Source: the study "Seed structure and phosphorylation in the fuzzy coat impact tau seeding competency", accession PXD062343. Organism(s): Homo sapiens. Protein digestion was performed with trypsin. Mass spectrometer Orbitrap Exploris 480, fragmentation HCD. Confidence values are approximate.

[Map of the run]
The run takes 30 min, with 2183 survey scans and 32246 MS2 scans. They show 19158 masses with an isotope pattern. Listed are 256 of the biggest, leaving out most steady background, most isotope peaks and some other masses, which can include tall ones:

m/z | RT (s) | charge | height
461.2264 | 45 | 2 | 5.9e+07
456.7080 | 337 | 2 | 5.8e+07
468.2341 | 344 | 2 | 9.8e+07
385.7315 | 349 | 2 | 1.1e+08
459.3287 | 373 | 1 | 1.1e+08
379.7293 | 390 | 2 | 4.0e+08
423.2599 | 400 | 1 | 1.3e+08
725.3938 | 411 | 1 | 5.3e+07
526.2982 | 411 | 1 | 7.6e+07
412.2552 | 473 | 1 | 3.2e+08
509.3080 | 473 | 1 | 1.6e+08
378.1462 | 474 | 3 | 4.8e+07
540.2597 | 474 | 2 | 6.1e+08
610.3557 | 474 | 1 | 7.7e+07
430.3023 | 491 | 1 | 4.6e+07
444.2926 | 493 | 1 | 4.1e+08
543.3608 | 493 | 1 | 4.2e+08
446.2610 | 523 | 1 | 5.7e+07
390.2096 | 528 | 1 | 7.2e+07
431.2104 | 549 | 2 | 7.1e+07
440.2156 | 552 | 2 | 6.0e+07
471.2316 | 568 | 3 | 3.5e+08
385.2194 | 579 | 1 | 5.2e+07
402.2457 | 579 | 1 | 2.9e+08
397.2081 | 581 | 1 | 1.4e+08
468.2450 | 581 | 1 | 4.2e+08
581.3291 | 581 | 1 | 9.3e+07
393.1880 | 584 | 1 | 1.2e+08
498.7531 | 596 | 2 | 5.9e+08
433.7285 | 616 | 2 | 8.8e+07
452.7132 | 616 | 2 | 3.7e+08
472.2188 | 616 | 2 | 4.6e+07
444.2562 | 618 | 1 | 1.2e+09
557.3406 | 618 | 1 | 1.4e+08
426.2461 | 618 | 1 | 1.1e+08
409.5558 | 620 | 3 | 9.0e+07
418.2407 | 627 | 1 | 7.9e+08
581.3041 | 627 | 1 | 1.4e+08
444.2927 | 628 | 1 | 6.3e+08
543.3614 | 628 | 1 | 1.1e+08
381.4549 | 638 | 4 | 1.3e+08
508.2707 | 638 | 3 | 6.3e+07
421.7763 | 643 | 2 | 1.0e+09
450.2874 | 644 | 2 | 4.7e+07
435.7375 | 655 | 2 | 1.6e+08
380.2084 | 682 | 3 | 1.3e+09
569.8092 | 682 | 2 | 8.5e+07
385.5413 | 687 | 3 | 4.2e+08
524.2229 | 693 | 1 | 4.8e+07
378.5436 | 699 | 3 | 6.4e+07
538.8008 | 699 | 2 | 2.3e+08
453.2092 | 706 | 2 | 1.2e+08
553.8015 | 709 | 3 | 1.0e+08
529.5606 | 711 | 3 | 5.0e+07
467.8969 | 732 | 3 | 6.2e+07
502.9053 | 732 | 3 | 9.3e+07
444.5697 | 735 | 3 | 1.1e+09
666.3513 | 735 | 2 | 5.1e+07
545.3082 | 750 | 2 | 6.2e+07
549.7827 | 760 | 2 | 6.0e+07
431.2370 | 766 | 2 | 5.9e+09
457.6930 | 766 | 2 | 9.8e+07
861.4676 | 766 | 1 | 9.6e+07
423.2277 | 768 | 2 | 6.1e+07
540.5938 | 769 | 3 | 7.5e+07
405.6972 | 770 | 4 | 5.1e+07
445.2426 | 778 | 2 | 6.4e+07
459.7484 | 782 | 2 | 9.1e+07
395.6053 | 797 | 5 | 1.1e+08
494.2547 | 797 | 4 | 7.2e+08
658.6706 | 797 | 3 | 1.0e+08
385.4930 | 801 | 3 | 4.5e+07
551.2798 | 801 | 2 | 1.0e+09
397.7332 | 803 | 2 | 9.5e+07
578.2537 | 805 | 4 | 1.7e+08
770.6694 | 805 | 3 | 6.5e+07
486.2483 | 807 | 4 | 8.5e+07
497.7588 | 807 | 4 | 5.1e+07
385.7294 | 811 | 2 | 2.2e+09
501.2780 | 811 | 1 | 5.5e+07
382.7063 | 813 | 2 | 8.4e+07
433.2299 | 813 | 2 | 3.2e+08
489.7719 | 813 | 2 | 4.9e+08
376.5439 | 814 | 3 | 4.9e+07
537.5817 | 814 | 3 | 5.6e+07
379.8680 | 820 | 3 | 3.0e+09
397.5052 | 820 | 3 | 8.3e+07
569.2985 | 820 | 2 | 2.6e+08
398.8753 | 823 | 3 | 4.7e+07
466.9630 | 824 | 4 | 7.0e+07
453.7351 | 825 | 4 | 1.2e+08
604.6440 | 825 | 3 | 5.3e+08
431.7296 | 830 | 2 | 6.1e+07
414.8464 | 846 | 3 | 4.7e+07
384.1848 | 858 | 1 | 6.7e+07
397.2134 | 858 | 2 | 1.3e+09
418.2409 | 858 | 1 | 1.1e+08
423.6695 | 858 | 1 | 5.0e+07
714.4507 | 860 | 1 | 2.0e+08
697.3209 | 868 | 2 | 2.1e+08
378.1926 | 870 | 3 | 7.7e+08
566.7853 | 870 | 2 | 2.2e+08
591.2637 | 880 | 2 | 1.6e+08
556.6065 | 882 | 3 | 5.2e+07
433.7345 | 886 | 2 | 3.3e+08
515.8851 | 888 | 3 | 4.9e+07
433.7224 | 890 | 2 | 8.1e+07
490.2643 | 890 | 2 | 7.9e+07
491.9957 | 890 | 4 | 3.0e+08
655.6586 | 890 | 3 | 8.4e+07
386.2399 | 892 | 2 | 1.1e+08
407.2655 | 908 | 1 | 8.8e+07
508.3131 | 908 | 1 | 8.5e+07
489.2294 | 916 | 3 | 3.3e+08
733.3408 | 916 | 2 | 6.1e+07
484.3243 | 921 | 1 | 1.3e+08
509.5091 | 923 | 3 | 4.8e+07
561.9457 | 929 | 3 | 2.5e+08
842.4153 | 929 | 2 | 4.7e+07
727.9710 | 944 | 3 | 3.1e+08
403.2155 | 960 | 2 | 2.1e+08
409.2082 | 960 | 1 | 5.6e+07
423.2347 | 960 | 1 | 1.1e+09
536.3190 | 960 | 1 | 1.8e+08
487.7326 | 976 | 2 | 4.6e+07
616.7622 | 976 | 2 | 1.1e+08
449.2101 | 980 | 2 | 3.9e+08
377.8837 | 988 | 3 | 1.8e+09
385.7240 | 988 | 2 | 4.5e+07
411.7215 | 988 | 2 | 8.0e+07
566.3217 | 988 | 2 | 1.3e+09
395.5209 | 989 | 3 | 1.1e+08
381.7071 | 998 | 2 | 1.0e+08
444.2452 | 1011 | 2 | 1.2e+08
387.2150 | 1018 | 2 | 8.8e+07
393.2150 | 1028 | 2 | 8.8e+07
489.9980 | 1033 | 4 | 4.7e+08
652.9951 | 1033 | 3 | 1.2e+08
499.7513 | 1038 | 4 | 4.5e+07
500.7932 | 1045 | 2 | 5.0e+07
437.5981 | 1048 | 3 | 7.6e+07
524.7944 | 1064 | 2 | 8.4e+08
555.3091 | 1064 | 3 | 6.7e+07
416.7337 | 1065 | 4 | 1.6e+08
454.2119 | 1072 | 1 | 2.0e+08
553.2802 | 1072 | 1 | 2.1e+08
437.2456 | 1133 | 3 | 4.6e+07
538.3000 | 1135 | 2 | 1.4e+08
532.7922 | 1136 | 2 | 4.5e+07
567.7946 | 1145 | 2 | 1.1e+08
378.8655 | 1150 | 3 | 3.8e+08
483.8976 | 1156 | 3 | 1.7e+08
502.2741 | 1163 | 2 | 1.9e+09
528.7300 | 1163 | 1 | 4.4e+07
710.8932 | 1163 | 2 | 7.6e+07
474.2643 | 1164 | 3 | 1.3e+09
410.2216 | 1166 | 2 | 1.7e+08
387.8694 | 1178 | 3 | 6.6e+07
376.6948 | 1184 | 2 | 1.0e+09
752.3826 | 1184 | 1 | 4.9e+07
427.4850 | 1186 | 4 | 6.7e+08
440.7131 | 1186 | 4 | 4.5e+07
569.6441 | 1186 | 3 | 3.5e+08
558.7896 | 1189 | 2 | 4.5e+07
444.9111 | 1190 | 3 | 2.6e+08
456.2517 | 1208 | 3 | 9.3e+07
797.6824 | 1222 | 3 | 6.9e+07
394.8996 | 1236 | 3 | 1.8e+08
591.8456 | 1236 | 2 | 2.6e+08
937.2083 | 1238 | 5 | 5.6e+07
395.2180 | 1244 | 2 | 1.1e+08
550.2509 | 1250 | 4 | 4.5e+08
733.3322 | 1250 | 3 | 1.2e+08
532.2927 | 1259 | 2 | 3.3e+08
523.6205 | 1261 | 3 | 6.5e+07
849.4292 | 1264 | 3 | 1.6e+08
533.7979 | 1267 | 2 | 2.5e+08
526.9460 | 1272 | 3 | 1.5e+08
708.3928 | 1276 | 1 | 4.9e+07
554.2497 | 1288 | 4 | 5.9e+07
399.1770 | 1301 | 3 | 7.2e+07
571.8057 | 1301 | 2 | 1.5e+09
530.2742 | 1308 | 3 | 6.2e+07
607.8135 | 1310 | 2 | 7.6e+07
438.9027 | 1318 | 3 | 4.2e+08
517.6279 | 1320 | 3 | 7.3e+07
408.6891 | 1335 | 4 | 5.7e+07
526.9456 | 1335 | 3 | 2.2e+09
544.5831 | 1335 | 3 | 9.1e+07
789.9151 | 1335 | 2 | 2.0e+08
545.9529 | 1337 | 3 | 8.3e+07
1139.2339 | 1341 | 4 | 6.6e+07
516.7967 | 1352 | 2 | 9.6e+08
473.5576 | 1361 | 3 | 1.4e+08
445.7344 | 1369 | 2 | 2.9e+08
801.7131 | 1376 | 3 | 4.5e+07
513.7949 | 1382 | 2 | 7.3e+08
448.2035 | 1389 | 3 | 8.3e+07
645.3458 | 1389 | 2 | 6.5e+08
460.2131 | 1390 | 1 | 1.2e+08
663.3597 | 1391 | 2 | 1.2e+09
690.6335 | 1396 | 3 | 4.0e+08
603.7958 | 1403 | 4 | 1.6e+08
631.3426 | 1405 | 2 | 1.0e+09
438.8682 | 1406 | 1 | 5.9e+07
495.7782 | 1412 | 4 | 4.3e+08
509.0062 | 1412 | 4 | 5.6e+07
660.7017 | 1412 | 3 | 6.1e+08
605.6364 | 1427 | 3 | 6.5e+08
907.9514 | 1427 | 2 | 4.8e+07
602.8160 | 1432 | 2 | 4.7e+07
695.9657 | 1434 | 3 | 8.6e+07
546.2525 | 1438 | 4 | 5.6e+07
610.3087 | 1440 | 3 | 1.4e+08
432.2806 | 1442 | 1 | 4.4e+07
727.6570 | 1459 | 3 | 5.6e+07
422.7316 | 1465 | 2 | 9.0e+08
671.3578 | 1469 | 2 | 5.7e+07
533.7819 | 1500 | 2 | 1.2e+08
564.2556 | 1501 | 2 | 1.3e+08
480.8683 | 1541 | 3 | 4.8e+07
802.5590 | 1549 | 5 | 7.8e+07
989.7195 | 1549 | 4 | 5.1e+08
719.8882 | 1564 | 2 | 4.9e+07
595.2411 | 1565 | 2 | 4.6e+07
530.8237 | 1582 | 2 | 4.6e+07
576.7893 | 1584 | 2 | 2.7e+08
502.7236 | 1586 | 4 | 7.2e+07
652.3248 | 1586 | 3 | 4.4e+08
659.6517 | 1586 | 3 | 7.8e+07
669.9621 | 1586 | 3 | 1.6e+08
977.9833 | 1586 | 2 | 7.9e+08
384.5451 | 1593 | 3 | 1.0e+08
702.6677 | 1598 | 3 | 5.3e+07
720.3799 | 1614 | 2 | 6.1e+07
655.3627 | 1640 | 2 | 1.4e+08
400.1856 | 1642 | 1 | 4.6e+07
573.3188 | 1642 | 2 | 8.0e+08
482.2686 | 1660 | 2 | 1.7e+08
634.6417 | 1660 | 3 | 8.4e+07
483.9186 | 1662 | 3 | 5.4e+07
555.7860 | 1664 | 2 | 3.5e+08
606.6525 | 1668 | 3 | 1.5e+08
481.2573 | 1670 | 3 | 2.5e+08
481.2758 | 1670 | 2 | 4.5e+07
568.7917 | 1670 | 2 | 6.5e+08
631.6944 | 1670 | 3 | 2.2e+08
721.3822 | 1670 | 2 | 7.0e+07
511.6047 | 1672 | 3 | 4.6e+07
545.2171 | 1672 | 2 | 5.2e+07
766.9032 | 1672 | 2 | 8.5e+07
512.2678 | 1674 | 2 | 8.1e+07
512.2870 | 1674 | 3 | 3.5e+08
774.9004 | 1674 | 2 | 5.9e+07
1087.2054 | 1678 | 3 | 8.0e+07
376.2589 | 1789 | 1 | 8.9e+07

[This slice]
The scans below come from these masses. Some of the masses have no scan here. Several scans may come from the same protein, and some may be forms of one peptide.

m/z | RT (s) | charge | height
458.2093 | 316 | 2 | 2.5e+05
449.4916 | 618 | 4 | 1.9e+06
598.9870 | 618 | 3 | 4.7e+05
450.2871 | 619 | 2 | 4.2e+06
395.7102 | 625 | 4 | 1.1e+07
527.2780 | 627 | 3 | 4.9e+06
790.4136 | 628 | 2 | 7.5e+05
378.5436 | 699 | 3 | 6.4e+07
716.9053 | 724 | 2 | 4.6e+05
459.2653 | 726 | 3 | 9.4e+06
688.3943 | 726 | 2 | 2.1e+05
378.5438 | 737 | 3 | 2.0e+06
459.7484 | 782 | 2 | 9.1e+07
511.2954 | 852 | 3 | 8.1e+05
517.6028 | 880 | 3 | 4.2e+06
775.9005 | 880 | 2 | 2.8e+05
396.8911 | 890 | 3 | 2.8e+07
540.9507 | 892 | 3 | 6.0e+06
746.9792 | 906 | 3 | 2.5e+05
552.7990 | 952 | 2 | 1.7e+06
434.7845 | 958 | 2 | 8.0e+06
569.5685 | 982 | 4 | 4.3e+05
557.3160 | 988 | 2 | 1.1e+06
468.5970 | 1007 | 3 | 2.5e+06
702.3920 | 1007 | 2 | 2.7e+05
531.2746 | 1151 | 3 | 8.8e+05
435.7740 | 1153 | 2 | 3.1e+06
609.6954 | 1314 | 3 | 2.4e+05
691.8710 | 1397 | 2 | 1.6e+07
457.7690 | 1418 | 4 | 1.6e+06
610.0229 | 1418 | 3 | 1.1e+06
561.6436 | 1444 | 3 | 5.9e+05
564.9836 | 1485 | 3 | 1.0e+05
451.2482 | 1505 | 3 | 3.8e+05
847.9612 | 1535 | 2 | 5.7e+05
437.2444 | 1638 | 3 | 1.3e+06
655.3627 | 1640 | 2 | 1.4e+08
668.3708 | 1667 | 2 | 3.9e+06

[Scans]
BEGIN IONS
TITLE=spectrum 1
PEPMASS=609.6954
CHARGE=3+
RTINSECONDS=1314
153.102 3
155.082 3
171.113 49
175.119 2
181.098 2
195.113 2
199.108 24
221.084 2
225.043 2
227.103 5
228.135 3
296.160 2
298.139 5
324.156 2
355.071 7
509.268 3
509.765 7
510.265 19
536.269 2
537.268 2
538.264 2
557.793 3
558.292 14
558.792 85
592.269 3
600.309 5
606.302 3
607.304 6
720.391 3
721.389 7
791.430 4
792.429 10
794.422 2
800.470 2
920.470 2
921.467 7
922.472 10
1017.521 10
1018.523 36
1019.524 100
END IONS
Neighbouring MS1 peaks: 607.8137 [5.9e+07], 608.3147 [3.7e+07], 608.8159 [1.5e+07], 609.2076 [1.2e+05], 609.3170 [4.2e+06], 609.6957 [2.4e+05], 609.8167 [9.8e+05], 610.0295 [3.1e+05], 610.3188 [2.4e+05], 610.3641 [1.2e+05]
Ion assignments:
y14^2	800.470
b2	228.135
y5-NH3	558.292
Peptide call: VQIINKKLDLSNVQSK
How sure: 0.60
Source protein: Microtubule-associated protein tau (MAPT, P10636), if the peptide is right

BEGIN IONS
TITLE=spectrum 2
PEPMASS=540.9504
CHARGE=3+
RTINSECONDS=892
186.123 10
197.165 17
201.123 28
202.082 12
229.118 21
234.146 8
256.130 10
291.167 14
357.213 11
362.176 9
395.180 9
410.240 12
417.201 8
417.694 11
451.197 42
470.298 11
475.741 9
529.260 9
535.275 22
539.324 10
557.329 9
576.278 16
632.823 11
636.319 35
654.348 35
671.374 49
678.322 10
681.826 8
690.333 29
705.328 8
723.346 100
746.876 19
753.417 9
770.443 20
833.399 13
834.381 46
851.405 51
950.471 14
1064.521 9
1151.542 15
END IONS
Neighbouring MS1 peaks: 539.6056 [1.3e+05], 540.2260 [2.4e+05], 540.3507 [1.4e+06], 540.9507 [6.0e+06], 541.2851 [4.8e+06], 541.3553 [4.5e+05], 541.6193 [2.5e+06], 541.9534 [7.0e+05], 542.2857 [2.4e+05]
Ion assignments:
y2	234.146
y3	291.167
y4	451.197
y5	636.319
y6	723.346
y6^2	362.176
y7	851.405
y8	950.471
y8^2	475.741
y9	1064.521
y10	1151.542
y10^2	576.278
y11^2	632.823
y12^2	690.333
y13^2	746.876
b3	357.213
b4	470.298
b5	557.329
b6	671.374
b7	770.443
y6-H2O	705.328
y7-H2O	833.399
y7-NH3	834.381
y7-H2O^2	417.201
y7-NH3^2	417.694
y12-NH3^2	681.826
b5-H2O	539.324
b6-NH3	654.348
b7-NH3	753.417
precursor-NH3^3	535.275
internal LS	201.123
internal SN	202.082
internal LD	229.118
Peptide call: KLDLSNVQSK[+57.0215]C[+57.0215]GSK
How sure: 0.90
Source protein: Microtubule-associated protein tau (MAPT, P10636)

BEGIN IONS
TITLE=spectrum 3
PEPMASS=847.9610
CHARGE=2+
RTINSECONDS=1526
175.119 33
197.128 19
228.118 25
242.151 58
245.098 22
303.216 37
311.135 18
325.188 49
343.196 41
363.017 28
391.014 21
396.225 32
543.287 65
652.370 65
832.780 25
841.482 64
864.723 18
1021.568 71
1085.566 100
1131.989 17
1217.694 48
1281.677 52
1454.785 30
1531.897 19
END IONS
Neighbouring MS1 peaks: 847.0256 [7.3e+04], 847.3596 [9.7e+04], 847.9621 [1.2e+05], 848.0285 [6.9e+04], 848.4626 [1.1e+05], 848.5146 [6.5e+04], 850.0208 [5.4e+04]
Ion assignments:
y7	841.482
y9	1085.566
y9^2	543.287
y11	1281.677
b2	242.151
b3	343.196
y9-CH4SO	1021.568
y11-CH4SO	1217.694
b3-H2O	325.188
b4-H2O	396.225
internal PV	197.128
Peptide call: LQTAPVPM[+15.9949]PDLK[+27.9949]NVK
How sure: 0.25
Could also be: LQTAPVPM[+15.9949]PDLKNVK[+27.9949], 0.10
The doubt is over which residue is modified.
Source protein: Microtubule-associated protein tau (MAPT, P10636), if the peptide is right

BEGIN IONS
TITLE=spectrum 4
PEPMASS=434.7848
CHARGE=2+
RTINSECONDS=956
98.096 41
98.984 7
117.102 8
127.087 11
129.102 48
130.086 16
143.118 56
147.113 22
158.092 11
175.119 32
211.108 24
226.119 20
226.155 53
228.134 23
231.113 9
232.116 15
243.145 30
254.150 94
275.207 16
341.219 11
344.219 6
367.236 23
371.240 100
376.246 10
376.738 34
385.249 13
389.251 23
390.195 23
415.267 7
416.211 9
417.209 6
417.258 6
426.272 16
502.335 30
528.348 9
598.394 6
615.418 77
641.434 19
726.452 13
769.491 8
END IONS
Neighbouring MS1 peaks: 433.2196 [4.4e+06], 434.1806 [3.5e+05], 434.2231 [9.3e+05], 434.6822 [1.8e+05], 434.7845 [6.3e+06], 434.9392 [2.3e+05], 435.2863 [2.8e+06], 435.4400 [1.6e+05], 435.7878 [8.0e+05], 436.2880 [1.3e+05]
Ion assignments: no assignments
Peptide call: none found

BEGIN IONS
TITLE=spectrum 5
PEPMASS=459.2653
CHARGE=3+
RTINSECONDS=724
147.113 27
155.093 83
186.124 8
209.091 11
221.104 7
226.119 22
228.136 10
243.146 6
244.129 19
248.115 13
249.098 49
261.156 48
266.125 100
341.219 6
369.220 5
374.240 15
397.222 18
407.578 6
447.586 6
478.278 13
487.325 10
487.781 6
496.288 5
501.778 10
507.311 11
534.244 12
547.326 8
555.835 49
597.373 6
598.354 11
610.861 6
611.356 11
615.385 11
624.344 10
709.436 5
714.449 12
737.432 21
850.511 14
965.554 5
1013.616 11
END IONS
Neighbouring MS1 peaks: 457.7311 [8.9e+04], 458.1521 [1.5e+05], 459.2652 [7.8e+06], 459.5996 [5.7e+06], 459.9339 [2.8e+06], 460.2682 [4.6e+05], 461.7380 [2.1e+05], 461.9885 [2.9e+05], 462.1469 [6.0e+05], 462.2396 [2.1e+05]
Ion assignments:
y1	147.113
y2	261.156
y3	374.240
y4	487.325
y5	615.385
y6	714.449
y10	1013.616
y10^2	507.311
y11^2	555.835
b2	266.125
b6	534.244
b10^2	501.778
y2-H2O	243.146
y2-NH3	244.129
y5-NH3	598.354
y11-NH3^2	547.326
y12-NH3^2	611.356
b2-H2O	248.115
b2-NH3	249.098
internal GK	186.124
internal QP	226.119
internal VQ	228.136
internal VQI	341.219
internal PGGGK	397.222
internal PGGGKV	496.288
Peptide call: HQPGGGKVQIINK
How sure: 0.99
Source protein: Microtubule-associated protein tau (MAPT, P10636)

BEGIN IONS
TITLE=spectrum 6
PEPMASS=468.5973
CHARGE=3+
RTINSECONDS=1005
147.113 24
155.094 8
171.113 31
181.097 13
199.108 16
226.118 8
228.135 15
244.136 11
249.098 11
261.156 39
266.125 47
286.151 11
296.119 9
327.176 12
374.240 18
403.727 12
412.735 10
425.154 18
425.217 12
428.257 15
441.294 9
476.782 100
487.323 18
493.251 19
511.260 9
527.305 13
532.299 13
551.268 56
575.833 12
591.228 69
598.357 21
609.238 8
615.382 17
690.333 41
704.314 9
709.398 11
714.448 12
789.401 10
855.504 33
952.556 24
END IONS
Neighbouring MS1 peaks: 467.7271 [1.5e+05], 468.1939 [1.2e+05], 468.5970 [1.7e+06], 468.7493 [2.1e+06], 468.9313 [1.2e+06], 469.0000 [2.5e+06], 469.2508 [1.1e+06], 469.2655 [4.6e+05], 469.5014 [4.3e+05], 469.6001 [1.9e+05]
Relative to scan 5, this peptide measures about 28.00 Da heavier. Recurring here: scan 5's b2, y1, y2, y3, y4, y5 and y6.
Ion assignments:
y1	147.113
y2	261.156
y3	374.240
y4	487.323
y5	615.382
y6	714.448
b2	266.125
b7	690.333
b8	789.401
y5-NH3	598.357
b2-NH3	249.098
internal PGGGK[+27.9949]	425.217
Peptide call: HQPGGGK[+27.9949]VQIINK
How sure: 0.90
Source protein: Microtubule-associated protein tau (MAPT, P10636)

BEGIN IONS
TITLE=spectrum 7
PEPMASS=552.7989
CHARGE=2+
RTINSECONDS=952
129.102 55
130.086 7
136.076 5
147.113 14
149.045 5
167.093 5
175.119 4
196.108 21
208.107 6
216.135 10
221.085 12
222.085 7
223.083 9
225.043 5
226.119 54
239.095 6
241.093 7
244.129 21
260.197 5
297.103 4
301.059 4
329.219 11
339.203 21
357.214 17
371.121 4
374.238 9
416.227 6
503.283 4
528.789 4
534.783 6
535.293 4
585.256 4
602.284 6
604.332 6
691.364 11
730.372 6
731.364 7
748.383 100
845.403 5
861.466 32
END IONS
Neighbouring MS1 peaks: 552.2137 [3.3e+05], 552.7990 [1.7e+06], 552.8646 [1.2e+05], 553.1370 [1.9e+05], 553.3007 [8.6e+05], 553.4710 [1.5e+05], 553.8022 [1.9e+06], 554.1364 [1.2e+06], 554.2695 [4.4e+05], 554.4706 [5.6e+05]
Ion assignments:
y1	147.113
y2	260.197
y3	374.238
y4	503.283
y5	604.332
y6	691.364
y7	748.383
y8	861.466
b2	244.129
b3	357.214
b7	731.364
b8	845.403
y1-H2O	129.102
y1-NH3	130.086
y7-H2O	730.372
b2-H2O	226.119
b3-H2O	339.203
a2	216.135
a3	329.219
Peptide call: [+27.9949]-SKIGSTENLK
How sure: 0.80
Could also be: S[+27.9949]KIGSTENLK, 0.05
The doubt is over which residue is modified.
Source protein: Microtubule-associated protein tau (MAPT, P10636)

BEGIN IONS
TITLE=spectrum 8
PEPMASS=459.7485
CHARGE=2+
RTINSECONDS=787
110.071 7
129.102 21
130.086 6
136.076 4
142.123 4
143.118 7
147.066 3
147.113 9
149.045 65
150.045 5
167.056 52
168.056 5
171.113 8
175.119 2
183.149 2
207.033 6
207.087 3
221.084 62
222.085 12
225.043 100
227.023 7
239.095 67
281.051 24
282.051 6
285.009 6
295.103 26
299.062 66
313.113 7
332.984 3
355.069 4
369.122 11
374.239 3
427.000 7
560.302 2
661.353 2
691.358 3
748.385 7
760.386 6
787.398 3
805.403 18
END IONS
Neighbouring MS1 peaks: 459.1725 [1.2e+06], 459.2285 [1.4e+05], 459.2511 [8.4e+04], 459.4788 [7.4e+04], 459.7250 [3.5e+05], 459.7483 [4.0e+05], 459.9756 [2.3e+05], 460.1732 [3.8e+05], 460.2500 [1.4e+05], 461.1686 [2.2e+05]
Ion assignments:
y1	147.113
y3	374.239
y4	560.302
y5	661.353
y6	748.385
y7	805.403
b2	171.113
y1-H2O	129.102
y1-NH3	130.086
y7-H2O	787.398
a2	143.118
Peptide call: IGSTE[+57.0215]NLK
How sure: 0.40
Source protein: Microtubule-associated protein tau (MAPT, P10636), if the peptide is right

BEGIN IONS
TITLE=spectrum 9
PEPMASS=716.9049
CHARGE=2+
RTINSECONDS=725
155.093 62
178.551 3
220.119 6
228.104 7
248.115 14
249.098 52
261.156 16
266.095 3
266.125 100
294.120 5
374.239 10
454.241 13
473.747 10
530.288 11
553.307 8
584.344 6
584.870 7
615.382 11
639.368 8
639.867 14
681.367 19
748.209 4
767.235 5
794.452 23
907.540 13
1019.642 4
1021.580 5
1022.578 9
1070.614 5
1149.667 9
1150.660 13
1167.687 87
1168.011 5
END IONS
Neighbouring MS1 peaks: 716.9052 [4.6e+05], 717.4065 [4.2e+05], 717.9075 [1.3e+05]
Against scan 5, this peptide measures about 57.02 Da heavier. The peaks in common include scan 5's b2, y2, y3 and y5. Moved by the same mass, divided by the ion's charge: scan 5's b10^2 to 530.288, y11^2 to 584.344.
Ion assignments:
y2	261.156
y3	374.239
y5	615.382
y11	1167.687
y11^2	584.344
b2	266.125
b9^2	473.747
b10^2	530.288
y11-NH3	1150.660
y12-NH3^2	639.867
b2-H2O	248.115
b2-NH3	249.098
internal PGGGK[+57.0215]	454.241
internal PGGGK[+57.0215]V	553.307
Peptide call: HQPGGGK[+57.0215]VQIINK
How sure: 0.70
Source protein: Microtubule-associated protein tau (MAPT, P10636), if the peptide is right

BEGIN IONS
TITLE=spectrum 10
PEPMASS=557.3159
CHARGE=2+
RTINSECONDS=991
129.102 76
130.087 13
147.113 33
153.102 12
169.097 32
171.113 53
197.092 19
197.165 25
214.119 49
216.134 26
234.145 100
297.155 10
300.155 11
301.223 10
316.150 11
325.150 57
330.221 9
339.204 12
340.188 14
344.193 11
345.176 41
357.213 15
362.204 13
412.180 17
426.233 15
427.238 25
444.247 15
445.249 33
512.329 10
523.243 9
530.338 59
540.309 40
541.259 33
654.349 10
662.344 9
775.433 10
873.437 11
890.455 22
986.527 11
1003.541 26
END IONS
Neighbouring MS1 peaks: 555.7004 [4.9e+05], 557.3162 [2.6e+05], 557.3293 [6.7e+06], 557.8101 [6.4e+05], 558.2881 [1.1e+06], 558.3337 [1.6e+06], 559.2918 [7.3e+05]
Ion assignments: no assignments
Peptide call: no confident match

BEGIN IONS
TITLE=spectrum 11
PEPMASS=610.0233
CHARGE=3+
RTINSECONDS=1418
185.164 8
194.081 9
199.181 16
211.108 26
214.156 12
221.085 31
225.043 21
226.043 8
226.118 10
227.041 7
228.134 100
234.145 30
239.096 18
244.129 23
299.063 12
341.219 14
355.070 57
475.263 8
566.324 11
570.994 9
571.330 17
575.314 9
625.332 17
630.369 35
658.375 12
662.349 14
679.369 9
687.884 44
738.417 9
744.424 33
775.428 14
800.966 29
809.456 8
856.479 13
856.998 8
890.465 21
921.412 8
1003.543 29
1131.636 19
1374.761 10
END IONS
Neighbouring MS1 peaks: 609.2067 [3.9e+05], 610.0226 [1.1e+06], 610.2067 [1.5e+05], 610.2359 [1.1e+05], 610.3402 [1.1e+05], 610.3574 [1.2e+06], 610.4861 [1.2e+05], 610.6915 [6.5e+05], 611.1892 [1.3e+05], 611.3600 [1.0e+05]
Ion assignments:
y2	234.145
y5	575.314
y6	662.349
y7	775.428
y8	890.465
y9	1003.543
y10	1131.636
y10^2	566.324
y11^2	630.369
y12	1374.761
y12^2	687.884
y13^2	744.424
y14^2	800.966
b2	228.134
b3	341.219
y12-NH3^2	679.369
y15-NH3^2	856.479
b2-NH3	211.108
internal N[+0.9840]K	244.129
Peptide call: VQIIN[+0.9840]KKLDLSNVQSK
How sure: 0.98
Source protein: Microtubule-associated protein tau (MAPT, P10636)

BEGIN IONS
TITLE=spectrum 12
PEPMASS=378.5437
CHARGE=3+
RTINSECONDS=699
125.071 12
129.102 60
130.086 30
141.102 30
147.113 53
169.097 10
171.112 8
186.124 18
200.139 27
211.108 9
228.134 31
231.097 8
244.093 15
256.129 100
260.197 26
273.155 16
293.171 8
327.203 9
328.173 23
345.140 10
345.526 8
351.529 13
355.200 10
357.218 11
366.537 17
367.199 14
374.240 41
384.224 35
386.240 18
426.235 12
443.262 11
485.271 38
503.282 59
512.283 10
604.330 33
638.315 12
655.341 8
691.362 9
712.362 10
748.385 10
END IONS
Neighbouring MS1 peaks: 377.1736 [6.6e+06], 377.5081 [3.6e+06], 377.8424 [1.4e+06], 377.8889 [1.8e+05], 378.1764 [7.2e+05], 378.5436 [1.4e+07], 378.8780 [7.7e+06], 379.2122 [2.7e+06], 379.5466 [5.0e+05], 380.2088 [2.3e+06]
Ion assignments:
y1	147.113
y2	260.197
y3	374.240
y4	503.282
y5	604.330
y6	691.362
y7	748.385
b2	273.155
b3	386.240
b4	443.262
y1-H2O	129.102
y1-NH3	130.086
y4-H2O	485.271
b2-NH3	256.129
b4-NH3	426.235
b5-H2O	512.283
internal IG	171.112
internal NL-CO	200.139
internal NL	228.134
internal TE	231.097
internal EN	244.093
internal TEN	345.140
Peptide call: [+57.0215]-SKIGSTENLK
How sure: 0.45
Could also be: SK[+57.0215]IGSTENLK, 0.25
The doubt is over which residue is modified.
Source protein: Microtubule-associated protein tau (MAPT, P10636), if the peptide is right

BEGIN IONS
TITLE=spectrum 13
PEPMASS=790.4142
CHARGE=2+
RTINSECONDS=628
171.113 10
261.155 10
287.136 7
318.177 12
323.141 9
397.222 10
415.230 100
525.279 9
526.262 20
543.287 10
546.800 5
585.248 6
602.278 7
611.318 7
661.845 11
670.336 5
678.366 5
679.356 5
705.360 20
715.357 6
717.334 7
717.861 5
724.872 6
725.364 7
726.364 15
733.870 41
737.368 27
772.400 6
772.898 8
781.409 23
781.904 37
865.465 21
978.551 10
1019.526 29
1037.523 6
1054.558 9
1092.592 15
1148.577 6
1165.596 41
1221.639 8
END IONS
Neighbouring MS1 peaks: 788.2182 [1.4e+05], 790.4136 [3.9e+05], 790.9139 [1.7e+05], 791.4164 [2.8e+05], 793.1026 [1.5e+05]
Ion assignments:
y3	261.155
y4	318.177
y5	415.230
y6	543.287
y7	737.368
y8	865.465
y9	978.551
y10	1092.592
y10^2	546.800
y11	1221.639
y11^2	611.318
y12^2	661.845
y13^2	705.360
y14^2	733.870
b2	171.113
b6	602.278
b7	715.357
b10	1165.596
y6-NH3	526.262
y14-H2O^2	724.872
y14-NH3^2	725.364
b6-NH3	585.248
b9-H2O	1019.526
b10-NH3	1148.577
precursor-H2O^2	781.409
precursor-NH3^2	781.904
Peptide call: IGSTENLKH[+57.0215]QPGGGK
How sure: 0.75
Source protein: Microtubule-associated protein tau (MAPT, P10636), if the peptide is right

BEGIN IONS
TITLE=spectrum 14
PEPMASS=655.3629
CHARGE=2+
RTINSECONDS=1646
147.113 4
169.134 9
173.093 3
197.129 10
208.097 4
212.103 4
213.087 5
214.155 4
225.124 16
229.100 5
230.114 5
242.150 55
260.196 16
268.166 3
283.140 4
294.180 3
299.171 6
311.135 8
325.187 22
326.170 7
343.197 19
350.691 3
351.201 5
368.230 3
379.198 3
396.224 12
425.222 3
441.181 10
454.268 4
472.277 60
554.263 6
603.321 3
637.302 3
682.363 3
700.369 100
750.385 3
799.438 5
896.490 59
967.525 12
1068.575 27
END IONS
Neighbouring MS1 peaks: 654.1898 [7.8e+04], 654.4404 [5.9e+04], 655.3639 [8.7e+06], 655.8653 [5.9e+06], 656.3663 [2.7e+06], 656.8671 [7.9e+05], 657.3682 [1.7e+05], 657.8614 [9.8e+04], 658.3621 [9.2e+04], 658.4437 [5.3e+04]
Ion assignments:
y1	147.113
y2	260.196
y4	472.277
y5	603.321
y6	700.369
y6^2	350.691
y7	799.438
y8	896.490
y9	967.525
y10	1068.575
b2	242.150
b3	343.197
y4-H2O	454.268
y6-H2O	682.363
b2-NH3	225.124
b3-H2O	325.187
b3-NH3	326.170
b4-H2O	396.224
a2	214.155
internal PV-CO	169.134
internal TA	173.093
internal PV	197.129
internal QT-H2O	212.103
internal PD	213.087
internal PM	229.100
internal QT	230.114
internal APV	268.166
internal PVP	294.180
internal PVPM	425.222
internal PMPD	441.181
internal PMPDL	554.263
internal PVPMPD	637.302
Peptide call: LQTAPVPMPDLK
How sure: 0.99
Source protein: Microtubule-associated protein tau (MAPT, P10636)

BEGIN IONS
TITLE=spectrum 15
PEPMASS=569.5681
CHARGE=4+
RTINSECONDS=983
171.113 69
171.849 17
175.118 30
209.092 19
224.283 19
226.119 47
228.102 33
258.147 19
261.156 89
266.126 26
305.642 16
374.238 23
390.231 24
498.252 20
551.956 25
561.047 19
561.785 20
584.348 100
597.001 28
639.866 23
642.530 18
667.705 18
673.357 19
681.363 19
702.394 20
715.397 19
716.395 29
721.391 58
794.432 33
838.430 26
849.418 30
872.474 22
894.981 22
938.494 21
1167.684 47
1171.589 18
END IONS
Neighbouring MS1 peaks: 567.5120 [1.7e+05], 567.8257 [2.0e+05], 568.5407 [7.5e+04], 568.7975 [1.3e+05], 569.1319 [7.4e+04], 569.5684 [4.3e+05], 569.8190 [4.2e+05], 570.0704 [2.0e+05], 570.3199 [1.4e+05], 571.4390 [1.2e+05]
Ion assignments:
y2	261.156
y3	374.238
y11	1167.684
y11^2	584.348
y19^3	702.394
y20^3	721.391
b2	171.113
b3	258.147
b17^2	894.981
y12-NH3^2	639.866
internal QP	226.119
internal HQ	266.126
Peptide call: IGSTENLKHQPGGGK[+57.0215]VQIINK
How sure: 0.35
Source protein: Microtubule-associated protein tau (MAPT, P10636), if the peptide is right

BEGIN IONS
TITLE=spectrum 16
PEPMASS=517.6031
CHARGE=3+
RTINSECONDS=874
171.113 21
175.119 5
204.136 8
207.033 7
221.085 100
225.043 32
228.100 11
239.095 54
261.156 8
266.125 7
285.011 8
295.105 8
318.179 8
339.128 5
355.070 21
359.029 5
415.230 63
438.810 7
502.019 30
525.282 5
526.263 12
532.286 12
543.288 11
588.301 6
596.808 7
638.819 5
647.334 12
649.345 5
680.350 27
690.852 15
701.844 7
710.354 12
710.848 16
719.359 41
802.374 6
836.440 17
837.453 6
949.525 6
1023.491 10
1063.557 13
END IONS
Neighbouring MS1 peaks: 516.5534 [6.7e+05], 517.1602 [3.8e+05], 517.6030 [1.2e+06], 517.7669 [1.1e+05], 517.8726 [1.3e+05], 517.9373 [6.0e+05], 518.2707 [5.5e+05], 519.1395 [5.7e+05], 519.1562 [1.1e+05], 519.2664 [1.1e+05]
Ion assignments:
y2	204.136
y3	261.156
y4	318.179
y5	415.230
y6	543.288
y7	680.350
y8	836.440
y9	949.525
y10	1063.557
y10^2	532.286
y11^2	596.808
y12^2	647.334
y13^2	690.852
y14^2	719.359
b2	171.113
y6-NH3	526.263
y11-NH3^2	588.301
y12-NH3^2	638.819
y14-H2O^2	710.354
y14-NH3^2	710.848
internal HQ	266.125
Peptide call: IGSTENLK[+27.9949]HQPGGGK
How sure: 0.90
Source protein: Microtubule-associated protein tau (MAPT, P10636)

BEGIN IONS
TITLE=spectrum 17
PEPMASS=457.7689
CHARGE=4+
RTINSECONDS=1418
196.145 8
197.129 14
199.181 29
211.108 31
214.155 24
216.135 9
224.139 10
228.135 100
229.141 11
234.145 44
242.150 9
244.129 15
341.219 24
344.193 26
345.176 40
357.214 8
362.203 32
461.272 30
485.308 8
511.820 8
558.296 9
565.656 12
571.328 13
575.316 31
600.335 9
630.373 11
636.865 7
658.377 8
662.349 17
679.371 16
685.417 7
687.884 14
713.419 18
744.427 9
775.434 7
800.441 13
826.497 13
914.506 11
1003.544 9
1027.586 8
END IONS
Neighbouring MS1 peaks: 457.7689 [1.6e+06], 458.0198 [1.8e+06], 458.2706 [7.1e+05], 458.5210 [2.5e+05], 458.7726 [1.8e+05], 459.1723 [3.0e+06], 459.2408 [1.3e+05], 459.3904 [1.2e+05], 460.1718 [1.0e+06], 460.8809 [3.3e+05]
Same neutral mass as scan 11, at another charge and at about the same time. Shared peaks include scan 11's y2, y5, y6, y7, y9, y11^2, y12^2 and y13^2.
Ion assignments:
y2	234.145
y3	362.203
y4	461.272
y5	575.316
y6	662.349
y7	775.434
y9	1003.544
y11^2	630.373
y12^2	687.884
y13^2	744.427
b2	228.135
b3	341.219
y2-H2O	216.135
y3-H2O	344.193
y3-NH3	345.176
y12-NH3^2	679.371
b2-NH3	211.108
internal QI-CO	214.155
internal QI	242.150
internal N[+0.9840]K	244.129
internal IN[+0.9840]K	357.214
internal IN[+0.9840]KK	485.308
Peptide call: VQIIN[+0.9840]KKLDLSNVQSK
How sure: 0.98
Source protein: Microtubule-associated protein tau (MAPT, P10636)

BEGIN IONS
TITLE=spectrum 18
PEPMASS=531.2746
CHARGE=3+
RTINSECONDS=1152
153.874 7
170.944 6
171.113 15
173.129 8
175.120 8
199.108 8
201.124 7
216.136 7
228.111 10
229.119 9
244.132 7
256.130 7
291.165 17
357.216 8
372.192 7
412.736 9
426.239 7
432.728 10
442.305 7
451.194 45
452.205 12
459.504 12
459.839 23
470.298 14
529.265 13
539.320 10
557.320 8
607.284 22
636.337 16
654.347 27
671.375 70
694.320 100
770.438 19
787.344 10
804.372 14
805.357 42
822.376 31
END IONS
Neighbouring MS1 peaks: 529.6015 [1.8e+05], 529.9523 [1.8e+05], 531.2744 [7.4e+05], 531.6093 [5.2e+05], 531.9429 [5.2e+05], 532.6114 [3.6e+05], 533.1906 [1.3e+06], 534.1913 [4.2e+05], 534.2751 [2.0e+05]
Relative to scan 2, the neutral mass is about 29.03 Da lighter. The peaks in common include scan 2's b3, b4, b5, b6, b7, y3 and y4. Moved by the same mass: scan 2's y5 to 607.284, y6 to 694.320, y7 to 822.376.
Ion assignments:
y3	291.165
y4	451.194
y5	607.284
y6	694.320
y7	822.376
b3	357.216
b4	470.298
b5	557.320
b6	671.375
b7	770.438
y2-H2O	216.136
y7-H2O	804.372
y7-NH3	805.357
b5-H2O	539.320
b6-NH3	654.347
a4	442.305
internal LS-CO	173.129
internal LS	201.124
internal LD	229.119
Peptide call: KLDLSNVQSK[+27.9949]C[+57.0215]GSK
How sure: 0.90
Source protein: Microtubule-associated protein tau (MAPT, P10636)

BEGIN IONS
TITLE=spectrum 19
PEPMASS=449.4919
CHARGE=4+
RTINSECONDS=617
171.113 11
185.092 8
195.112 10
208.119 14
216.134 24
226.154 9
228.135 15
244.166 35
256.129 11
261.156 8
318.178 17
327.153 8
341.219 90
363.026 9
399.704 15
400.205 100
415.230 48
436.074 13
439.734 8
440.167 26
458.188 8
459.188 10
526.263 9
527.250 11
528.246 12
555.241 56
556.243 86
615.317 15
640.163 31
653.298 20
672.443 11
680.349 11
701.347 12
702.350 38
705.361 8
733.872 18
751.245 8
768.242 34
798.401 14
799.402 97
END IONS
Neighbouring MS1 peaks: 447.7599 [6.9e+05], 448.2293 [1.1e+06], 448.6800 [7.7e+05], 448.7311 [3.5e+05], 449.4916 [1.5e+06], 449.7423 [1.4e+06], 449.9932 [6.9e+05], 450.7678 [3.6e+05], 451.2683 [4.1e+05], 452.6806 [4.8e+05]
Ion assignments:
y3	261.156
y4	318.178
y5	415.230
y5^2	208.119
y7	680.349
y13^2	705.361
y14^2	733.872
b2	216.134
y6-NH3	526.263
b5-H2O^2	228.135
b8-H2O	799.402
b8-H2O^2	400.205
Peptide call: SKIGSTENLK[+57.0215]HQPGGGK
How sure: 0.20
Could also be: SKIGSTE[+57.0215]NLKHQPGGGK, 0.15
The doubt is over which residue is modified.
Source protein: Microtubule-associated protein tau (MAPT, P10636), if the peptide is right

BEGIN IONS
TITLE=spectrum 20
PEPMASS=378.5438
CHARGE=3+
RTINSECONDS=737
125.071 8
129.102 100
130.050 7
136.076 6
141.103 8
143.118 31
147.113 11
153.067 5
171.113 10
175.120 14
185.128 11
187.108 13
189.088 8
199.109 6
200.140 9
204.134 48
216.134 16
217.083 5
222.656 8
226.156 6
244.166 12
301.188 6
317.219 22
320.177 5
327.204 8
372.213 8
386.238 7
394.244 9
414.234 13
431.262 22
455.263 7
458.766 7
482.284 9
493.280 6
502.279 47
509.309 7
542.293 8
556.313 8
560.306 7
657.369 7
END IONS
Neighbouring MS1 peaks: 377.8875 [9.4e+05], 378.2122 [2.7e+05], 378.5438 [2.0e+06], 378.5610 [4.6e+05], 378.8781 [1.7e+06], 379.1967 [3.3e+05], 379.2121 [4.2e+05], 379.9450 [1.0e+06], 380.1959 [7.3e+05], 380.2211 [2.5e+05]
Ion assignments: no assignments
Peptide call: no confident match

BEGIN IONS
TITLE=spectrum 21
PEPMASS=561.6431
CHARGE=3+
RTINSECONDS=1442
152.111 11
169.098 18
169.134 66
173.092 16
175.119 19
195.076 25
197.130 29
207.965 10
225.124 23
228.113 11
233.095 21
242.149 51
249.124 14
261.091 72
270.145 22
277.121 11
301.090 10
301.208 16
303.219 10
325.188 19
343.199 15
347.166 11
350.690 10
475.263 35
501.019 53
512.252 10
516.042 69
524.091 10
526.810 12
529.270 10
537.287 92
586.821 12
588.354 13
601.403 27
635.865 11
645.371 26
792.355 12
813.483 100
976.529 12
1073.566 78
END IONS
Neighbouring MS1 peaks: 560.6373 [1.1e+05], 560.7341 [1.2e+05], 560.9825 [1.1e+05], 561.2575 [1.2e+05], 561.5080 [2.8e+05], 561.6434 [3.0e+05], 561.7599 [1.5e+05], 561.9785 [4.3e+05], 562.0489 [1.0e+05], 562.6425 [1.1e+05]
Against scan 14, the neutral mass is about 373.20 Da heavier. The peaks in common include scan 14's b2 and b3. Shifted by that mass, divided by the ion's charge: that scan's y6 to 1073.566 (y9 here), y6^2 to 537.287 (y9^2 here).
Ion assignments:
y5	601.403
y5^2	301.208
y7	813.483
y9	1073.566
y9^2	537.287
y10^2	586.821
b2	242.149
b3	343.199
b2-NH3	225.124
b3-H2O	325.188
internal AP	169.098
internal PV-CO	169.134
internal TA	173.092
internal PV	197.130
internal PM[+31.9898]-CO	233.095
internal PM[+31.9898]	261.091
internal TAP	270.145
Peptide call: LQTAPVPM[+31.9898]PDLKNVK
How sure: 0.90
Source protein: Microtubule-associated protein tau (MAPT, P10636)

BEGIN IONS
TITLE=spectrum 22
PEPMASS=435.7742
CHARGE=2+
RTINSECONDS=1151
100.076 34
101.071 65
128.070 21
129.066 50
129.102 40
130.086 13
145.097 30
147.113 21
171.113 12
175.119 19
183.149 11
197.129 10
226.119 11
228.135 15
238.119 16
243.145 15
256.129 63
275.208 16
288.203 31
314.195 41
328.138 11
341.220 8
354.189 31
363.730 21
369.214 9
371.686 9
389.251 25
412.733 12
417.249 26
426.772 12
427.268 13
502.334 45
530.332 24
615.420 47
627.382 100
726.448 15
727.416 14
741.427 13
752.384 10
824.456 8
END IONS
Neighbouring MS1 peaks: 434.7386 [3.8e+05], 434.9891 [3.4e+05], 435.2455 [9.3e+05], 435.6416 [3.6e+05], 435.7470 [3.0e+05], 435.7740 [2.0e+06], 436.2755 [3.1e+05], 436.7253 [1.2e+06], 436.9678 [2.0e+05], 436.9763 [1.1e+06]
Ion assignments:
y1	147.113
y2	275.208
y3	389.251
y4	502.334
y5	615.420
b1	128.070
b2	256.129
b3	369.214
y1-H2O	129.102
y1-NH3	130.086
y6-NH3	726.448
y6-NH3^2	363.730
b2-H2O	238.119
a1	100.076
a2	228.135
a3	341.220
precursor-H2O^2	426.772
Imm-Q	101.071
Peptide call: [+27.9949]-VQIINKK
How sure: 0.90
Source protein: Microtubule-associated protein tau (MAPT, P10636)

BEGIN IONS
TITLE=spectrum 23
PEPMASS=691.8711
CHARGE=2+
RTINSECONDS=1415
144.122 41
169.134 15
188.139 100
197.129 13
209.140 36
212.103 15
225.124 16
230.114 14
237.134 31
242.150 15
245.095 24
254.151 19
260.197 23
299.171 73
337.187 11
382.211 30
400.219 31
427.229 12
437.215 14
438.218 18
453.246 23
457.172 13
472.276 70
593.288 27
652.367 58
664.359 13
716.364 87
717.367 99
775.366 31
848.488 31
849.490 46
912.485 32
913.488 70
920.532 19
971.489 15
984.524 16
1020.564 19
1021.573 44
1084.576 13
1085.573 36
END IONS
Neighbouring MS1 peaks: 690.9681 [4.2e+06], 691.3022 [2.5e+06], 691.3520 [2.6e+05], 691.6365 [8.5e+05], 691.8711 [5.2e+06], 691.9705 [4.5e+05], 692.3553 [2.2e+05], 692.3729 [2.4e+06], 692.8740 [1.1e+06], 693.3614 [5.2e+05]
Ion assignments:
y2	260.197
y4	472.276
y6	716.364
y8	912.485
y10	1084.576
b2	299.171
b3	400.219
y6-CH4SO	652.367
y8-CH4SO	848.488
b3-H2O	382.211
b4-H2O	453.246
internal PM[+15.9949]PD	457.172
Peptide call: [+57.0215]-LQTAPVPM[+15.9949]PDLK
How sure: 0.65
Could also be: [+57.0215]-LQTAPVP[+15.9949]MPDLK, 0.05
The doubt is over which residue is modified.
Source protein: Microtubule-associated protein tau (MAPT, P10636), if the peptide is right

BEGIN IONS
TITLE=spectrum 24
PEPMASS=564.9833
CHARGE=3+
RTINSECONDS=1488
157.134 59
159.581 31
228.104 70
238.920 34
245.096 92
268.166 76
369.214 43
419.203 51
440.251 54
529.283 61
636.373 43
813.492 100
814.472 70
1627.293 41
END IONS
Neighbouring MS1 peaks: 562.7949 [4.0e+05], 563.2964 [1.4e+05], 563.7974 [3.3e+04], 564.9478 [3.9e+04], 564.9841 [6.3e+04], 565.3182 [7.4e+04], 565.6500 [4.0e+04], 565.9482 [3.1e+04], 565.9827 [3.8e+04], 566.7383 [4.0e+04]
Ion assignments:
y7	813.492
b2	268.166
b3	369.214
b4	440.251
b6	636.373
internal PM[+15.9949]	245.096
Peptide call: [+26.0157]-LQTAPVPM[+15.9949]PDLKNVK
How sure: 0.35
Source protein: Microtubule-associated protein tau (MAPT, P10636), if the peptide is right

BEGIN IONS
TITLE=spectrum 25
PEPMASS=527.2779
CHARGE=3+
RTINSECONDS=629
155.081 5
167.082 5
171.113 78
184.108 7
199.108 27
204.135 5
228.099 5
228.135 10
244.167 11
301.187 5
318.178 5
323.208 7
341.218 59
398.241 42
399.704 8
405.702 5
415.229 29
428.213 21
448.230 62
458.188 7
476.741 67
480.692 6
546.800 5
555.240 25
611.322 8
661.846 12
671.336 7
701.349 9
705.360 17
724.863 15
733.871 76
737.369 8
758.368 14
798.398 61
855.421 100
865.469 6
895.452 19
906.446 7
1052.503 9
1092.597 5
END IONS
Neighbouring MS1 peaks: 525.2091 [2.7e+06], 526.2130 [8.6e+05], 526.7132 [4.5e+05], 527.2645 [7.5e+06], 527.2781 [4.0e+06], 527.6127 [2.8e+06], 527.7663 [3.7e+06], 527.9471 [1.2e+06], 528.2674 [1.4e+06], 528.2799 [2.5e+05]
Compared with scan 16, the neutral mass is about 29.02 Da heavier. Shared peaks include that scan's b2, y2, y4 and y5. Shifted by that mass, divided by the ion's charge: scan 16's y8 to 865.469, y10 to 1092.597, y10^2 to 546.800, y11^2 to 611.322, y12^2 to 661.846.
Ion assignments:
y2	204.135
y4	318.178
y5	415.229
y7	737.369
y8	865.469
y10	1092.597
y10^2	546.800
y11^2	611.322
y12^2	661.846
y13^2	705.360
y14^2	733.871
b2	171.113
y14-H2O^2	724.863
Peptide call: IGSTENLKH[+57.0215]QPGGGK
How sure: 0.70
Source protein: Microtubule-associated protein tau (MAPT, P10636), if the peptide is right

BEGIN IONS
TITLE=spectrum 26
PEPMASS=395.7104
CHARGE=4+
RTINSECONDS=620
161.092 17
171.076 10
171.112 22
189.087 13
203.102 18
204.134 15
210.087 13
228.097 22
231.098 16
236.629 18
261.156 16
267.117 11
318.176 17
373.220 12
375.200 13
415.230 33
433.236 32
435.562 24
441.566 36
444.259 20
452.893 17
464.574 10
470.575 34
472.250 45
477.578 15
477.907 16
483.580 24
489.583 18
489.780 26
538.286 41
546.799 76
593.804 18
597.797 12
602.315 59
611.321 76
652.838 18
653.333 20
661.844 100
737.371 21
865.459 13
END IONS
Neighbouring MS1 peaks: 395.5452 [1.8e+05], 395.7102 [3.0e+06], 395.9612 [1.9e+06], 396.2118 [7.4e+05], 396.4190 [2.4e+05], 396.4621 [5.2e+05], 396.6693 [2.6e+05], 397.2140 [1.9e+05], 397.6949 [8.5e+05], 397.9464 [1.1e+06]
Ion assignments: no assignments
Peptide call: unassigned

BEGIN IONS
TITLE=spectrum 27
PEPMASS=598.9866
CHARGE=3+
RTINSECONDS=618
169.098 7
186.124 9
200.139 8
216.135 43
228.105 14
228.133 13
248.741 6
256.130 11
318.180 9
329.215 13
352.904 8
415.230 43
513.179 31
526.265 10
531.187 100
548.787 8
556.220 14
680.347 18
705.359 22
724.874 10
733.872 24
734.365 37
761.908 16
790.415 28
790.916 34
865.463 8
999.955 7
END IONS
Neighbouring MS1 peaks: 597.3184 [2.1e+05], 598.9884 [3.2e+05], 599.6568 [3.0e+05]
Ion assignments:
y4	318.180
y5	415.230
y7	680.347
y8	865.463
y13^2	705.359
y14^2	733.872
y15^2	790.415
b2	216.135
b3	329.215
y2-H2O	186.124
y6-NH3	526.265
b5-H2O^2	228.133
y15^2 isotope	790.916
Peptide call: SKIGSTENLK[+57.0215]HQPGGGK
How sure: 0.35
Source protein: Microtubule-associated protein tau (MAPT, P10636), if the peptide is right

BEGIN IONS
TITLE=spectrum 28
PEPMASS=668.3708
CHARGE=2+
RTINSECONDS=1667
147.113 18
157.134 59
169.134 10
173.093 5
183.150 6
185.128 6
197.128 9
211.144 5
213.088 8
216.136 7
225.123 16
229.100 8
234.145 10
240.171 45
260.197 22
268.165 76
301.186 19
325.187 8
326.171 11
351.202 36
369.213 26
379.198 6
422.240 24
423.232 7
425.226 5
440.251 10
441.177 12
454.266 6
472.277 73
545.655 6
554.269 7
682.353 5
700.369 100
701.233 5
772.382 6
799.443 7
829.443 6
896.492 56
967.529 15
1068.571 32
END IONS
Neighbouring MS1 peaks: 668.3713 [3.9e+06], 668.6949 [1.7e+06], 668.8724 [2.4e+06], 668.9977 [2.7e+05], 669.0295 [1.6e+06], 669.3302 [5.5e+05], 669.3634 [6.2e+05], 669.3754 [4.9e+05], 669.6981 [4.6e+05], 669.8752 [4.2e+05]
Compared with scan 14, the neutral mass is about 26.02 Da heavier. Recurring here: scan 14's y1, y2, y4, y6, y7, y8, y9 and y10. Shifted by that mass: scan 14's b2 to 268.165, b3 to 369.213.
Ion assignments:
y1	147.113
y2	260.197
y4	472.277
y6	700.369
y7	799.443
y8	896.492
y9	967.529
y10	1068.571
b2	268.165
b3	369.213
b4	440.251
y4-H2O	454.266
y6-H2O	682.353
b3-H2O	351.202
b4-H2O	422.240
a2	240.171
internal PV-CO	169.134
internal TA	173.093
internal PV	197.128
internal PD	213.088
internal PM	229.100
internal PDL	326.171
Peptide call: [+26.0157]-LQTAPVPMPDLK
How sure: 0.90
Source protein: Microtubule-associated protein tau (MAPT, P10636)

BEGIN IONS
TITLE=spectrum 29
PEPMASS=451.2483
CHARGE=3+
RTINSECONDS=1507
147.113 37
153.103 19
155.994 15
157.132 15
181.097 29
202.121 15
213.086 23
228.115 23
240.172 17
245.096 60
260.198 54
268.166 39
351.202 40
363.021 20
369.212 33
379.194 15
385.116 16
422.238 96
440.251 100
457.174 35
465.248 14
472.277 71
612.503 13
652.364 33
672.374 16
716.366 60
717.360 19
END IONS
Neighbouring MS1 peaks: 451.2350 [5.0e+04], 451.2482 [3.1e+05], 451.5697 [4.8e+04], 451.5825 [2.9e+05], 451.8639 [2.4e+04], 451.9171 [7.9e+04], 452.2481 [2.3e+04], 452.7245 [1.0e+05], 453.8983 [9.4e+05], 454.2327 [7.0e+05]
Compared with scan 28, this peptide measures about 16.00 Da heavier. Shared peaks include scan 28's b2, b3, b4, y1, y2 and y4. Moved by the same mass: scan 28's y6 to 716.366.
Ion assignments:
y1	147.113
y2	260.198
y4	472.277
y6	716.366
b2	268.166
b3	369.212
b4	440.251
y6-CH4SO	652.364
b3-H2O	351.202
b4-H2O	422.238
a2	240.172
internal PD	213.086
internal PM[+15.9949]	245.096
internal PM[+15.9949]PD	457.174
Peptide call: [+26.0157]-LQTAPVPM[+15.9949]PDLK
How sure: 0.80
Could also be: [+26.0157]-LQTAPVP[+15.9949]MPDLK, 0.05
The doubt is over which residue is modified.
Source protein: Microtubule-associated protein tau (MAPT, P10636)

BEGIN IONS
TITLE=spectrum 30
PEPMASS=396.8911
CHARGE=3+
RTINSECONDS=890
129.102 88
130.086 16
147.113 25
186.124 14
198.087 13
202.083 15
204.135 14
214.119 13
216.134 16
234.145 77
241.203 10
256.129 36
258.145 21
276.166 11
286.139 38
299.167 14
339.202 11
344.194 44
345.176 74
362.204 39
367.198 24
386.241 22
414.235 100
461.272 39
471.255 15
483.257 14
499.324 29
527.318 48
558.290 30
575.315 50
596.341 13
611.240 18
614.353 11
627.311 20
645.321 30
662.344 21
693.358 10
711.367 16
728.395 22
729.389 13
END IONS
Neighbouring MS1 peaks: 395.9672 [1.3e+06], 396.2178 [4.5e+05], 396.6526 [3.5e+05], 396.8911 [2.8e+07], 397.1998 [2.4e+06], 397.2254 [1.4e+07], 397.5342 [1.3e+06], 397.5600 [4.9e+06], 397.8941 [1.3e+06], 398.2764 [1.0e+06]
Ion assignments:
y1	147.113
y2	234.145
y3	362.204
y4	461.272
y5	575.315
y6	662.344
b3	414.235
b4	527.318
b5	614.353
b6	728.395
y1-H2O	129.102
y1-NH3	130.086
y2-H2O	216.134
y3-H2O	344.194
y3-NH3	345.176
y5-NH3	558.290
y6-NH3	645.321
b5-H2O	596.341
b5-NH3^2	299.167
b6-NH3	711.367
a3	386.241
a4	499.324
internal NV-CO	186.124
internal SN	202.083
internal NV	214.119
Peptide call: K[+57.0215]LDLSNVQSK
How sure: 0.40
Could also be: [+57.0215]-KLDLSNVQSK, 0.25; KLD[+57.0215]LSNVQSK, 0.10
The doubt is over which residue is modified.
Source protein: Microtubule-associated protein tau (MAPT, P10636), if the peptide is right

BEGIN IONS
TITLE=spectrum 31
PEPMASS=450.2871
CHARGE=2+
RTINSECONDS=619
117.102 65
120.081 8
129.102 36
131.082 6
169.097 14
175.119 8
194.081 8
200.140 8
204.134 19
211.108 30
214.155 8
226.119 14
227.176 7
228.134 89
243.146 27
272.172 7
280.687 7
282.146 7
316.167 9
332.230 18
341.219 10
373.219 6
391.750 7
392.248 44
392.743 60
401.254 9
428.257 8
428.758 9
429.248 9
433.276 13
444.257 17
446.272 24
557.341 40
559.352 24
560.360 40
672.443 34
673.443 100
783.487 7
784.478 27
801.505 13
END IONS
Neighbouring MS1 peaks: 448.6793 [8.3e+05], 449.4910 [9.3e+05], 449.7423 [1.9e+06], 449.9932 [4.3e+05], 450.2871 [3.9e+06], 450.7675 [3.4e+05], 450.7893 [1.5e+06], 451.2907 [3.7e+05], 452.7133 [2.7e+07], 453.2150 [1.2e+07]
Relative to scan 11, this peptide measures about 928.49 Da lighter. The peaks in common include that scan's b2 and b3. Shifted by that mass: scan 11's y12 to 446.272 (y3 here).
Ion assignments:
y2	332.230
y3	446.272
y4	559.352
y5	672.443
b2	228.134
b3	341.219
y1-H2O	129.102
y3-NH3	429.248
b2-NH3	211.108
a2	200.140
Peptide call: VQIINK[+57.0215]K
How sure: 0.60
Could also be: VQIINKK[+57.0215], 0.10
The doubt is over which residue is modified.
Source protein: Microtubule-associated protein tau (MAPT, P10636), if the peptide is right

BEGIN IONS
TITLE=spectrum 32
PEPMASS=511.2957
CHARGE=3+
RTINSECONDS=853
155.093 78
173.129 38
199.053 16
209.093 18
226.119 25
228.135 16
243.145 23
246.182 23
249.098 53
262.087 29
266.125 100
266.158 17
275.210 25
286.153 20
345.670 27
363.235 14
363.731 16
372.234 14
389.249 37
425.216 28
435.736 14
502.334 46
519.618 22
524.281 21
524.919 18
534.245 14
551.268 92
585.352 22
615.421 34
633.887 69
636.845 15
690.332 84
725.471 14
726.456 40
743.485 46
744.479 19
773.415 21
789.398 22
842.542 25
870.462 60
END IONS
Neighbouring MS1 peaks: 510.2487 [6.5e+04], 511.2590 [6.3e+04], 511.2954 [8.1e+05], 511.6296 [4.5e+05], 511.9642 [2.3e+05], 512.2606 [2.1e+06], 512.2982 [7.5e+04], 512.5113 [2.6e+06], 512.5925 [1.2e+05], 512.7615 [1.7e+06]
Compared with scan 6, the neutral mass is about 128.10 Da heavier. Shared peaks include that scan's b2, b7 and b8. Moved by the same mass: that scan's y1 to 275.210 (y2 here), y2 to 389.249 (y3 here), y3 to 502.334 (y4 here), y4 to 615.421 (y5 here), y5 to 743.485 (y6 here).
Ion assignments:
y2	275.210
y3	389.249
y4	502.334
y5	615.421
y6	743.485
y7	842.542
y11^2	585.352
y12^2	633.887
b2	266.125
b6	534.245
b7	690.332
b7^2	345.670
b8	789.398
y6-NH3	726.456
y6-NH3^2	363.731
b2-NH3	249.098
internal QP	226.119
internal VQ	228.135
internal NK	243.145
internal PGGGK[+27.9949]	425.216
internal PGGGK[+27.9949]V	524.281
Peptide call: HQPGGGK[+27.9949]VQIINKK
How sure: 0.90
Source protein: Microtubule-associated protein tau (MAPT, P10636)

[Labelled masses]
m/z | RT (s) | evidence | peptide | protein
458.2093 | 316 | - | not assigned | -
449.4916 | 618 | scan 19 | SKIGSTENLK[+57.0215]HQPGGGK (only a guess) | MAPT, if the peptide is right
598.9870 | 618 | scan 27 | SKIGSTENLK[+57.0215]HQPGGGK (only a guess) | MAPT, if the peptide is right
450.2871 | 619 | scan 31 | VQIINK[+57.0215]K (uncertain) | MAPT, if the peptide is right
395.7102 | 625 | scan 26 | not assigned | -
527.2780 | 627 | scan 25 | IGSTENLKH[+57.0215]QPGGGK (uncertain) | MAPT, if the peptide is right
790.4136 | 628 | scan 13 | IGSTENLKH[+57.0215]QPGGGK (uncertain) | MAPT, if the peptide is right
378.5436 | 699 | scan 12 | [+57.0215]-SKIGSTENLK (only a guess) | MAPT, if the peptide is right
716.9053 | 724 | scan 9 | HQPGGGK[+57.0215]VQIINK (uncertain) | MAPT, if the peptide is right
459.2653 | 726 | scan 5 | HQPGGGKVQIINK | MAPT
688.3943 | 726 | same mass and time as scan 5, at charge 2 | HQPGGGKVQIINK | MAPT
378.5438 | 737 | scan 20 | not assigned | -
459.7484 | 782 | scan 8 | IGSTE[+57.0215]NLK (only a guess) | MAPT, if the peptide is right
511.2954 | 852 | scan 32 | HQPGGGK[+27.9949]VQIINKK | MAPT
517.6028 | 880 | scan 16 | IGSTENLK[+27.9949]HQPGGGK | MAPT
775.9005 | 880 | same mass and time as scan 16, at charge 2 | IGSTENLK[+27.9949]HQPGGGK | MAPT
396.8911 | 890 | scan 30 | K[+57.0215]LDLSNVQSK (only a guess) | MAPT, if the peptide is right
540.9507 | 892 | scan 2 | KLDLSNVQSK[+57.0215]C[+57.0215]GSK | MAPT
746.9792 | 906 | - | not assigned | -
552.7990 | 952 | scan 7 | [+27.9949]-SKIGSTENLK (site uncertain) | MAPT
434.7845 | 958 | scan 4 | not assigned | -
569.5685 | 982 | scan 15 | IGSTENLKHQPGGGK[+57.0215]VQIINK (only a guess) | MAPT, if the peptide is right
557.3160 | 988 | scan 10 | not assigned | -
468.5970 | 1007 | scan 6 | HQPGGGK[+27.9949]VQIINK | MAPT
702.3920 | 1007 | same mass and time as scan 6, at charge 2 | HQPGGGK[+27.9949]VQIINK | MAPT
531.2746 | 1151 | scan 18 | KLDLSNVQSK[+27.9949]C[+57.0215]GSK | MAPT
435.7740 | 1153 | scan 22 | [+27.9949]-VQIINKK | MAPT
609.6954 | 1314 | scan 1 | VQIINKKLDLSNVQSK (uncertain) | MAPT, if the peptide is right
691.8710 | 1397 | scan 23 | [+57.0215]-LQTAPVPM[+15.9949]PDLK (uncertain) | MAPT, if the peptide is right
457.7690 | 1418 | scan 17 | VQIIN[+0.9840]KKLDLSNVQSK | MAPT
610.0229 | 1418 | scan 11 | VQIIN[+0.9840]KKLDLSNVQSK | MAPT
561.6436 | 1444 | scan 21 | LQTAPVPM[+31.9898]PDLKNVK | MAPT
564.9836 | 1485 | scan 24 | [+26.0157]-LQTAPVPM[+15.9949]PDLKNVK (only a guess) | MAPT, if the peptide is right
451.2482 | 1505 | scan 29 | [+26.0157]-LQTAPVPM[+15.9949]PDLK (site uncertain) | MAPT
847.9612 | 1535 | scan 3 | LQTAPVPM[+15.9949]PDLK[+27.9949]NVK (only a guess) | MAPT, if the peptide is right
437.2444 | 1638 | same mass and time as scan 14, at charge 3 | LQTAPVPMPDLK | MAPT
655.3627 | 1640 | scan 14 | LQTAPVPMPDLK | MAPT
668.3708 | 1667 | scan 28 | [+26.0157]-LQTAPVPMPDLK | MAPT

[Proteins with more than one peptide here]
- Scans 2, 5, 6, 7, 11, 14, 16, 17, 18, 21, 22, 28, 29 and 32: 9 peptides of Microtubule-associated protein tau (MAPT, P10636). These scans cover residues 560-611 of its 758 residues. Scans 1, 3, 8, 9, 12, 13, 15, 19, 23, 24, 25, 27, 30 and 31 may belong here too.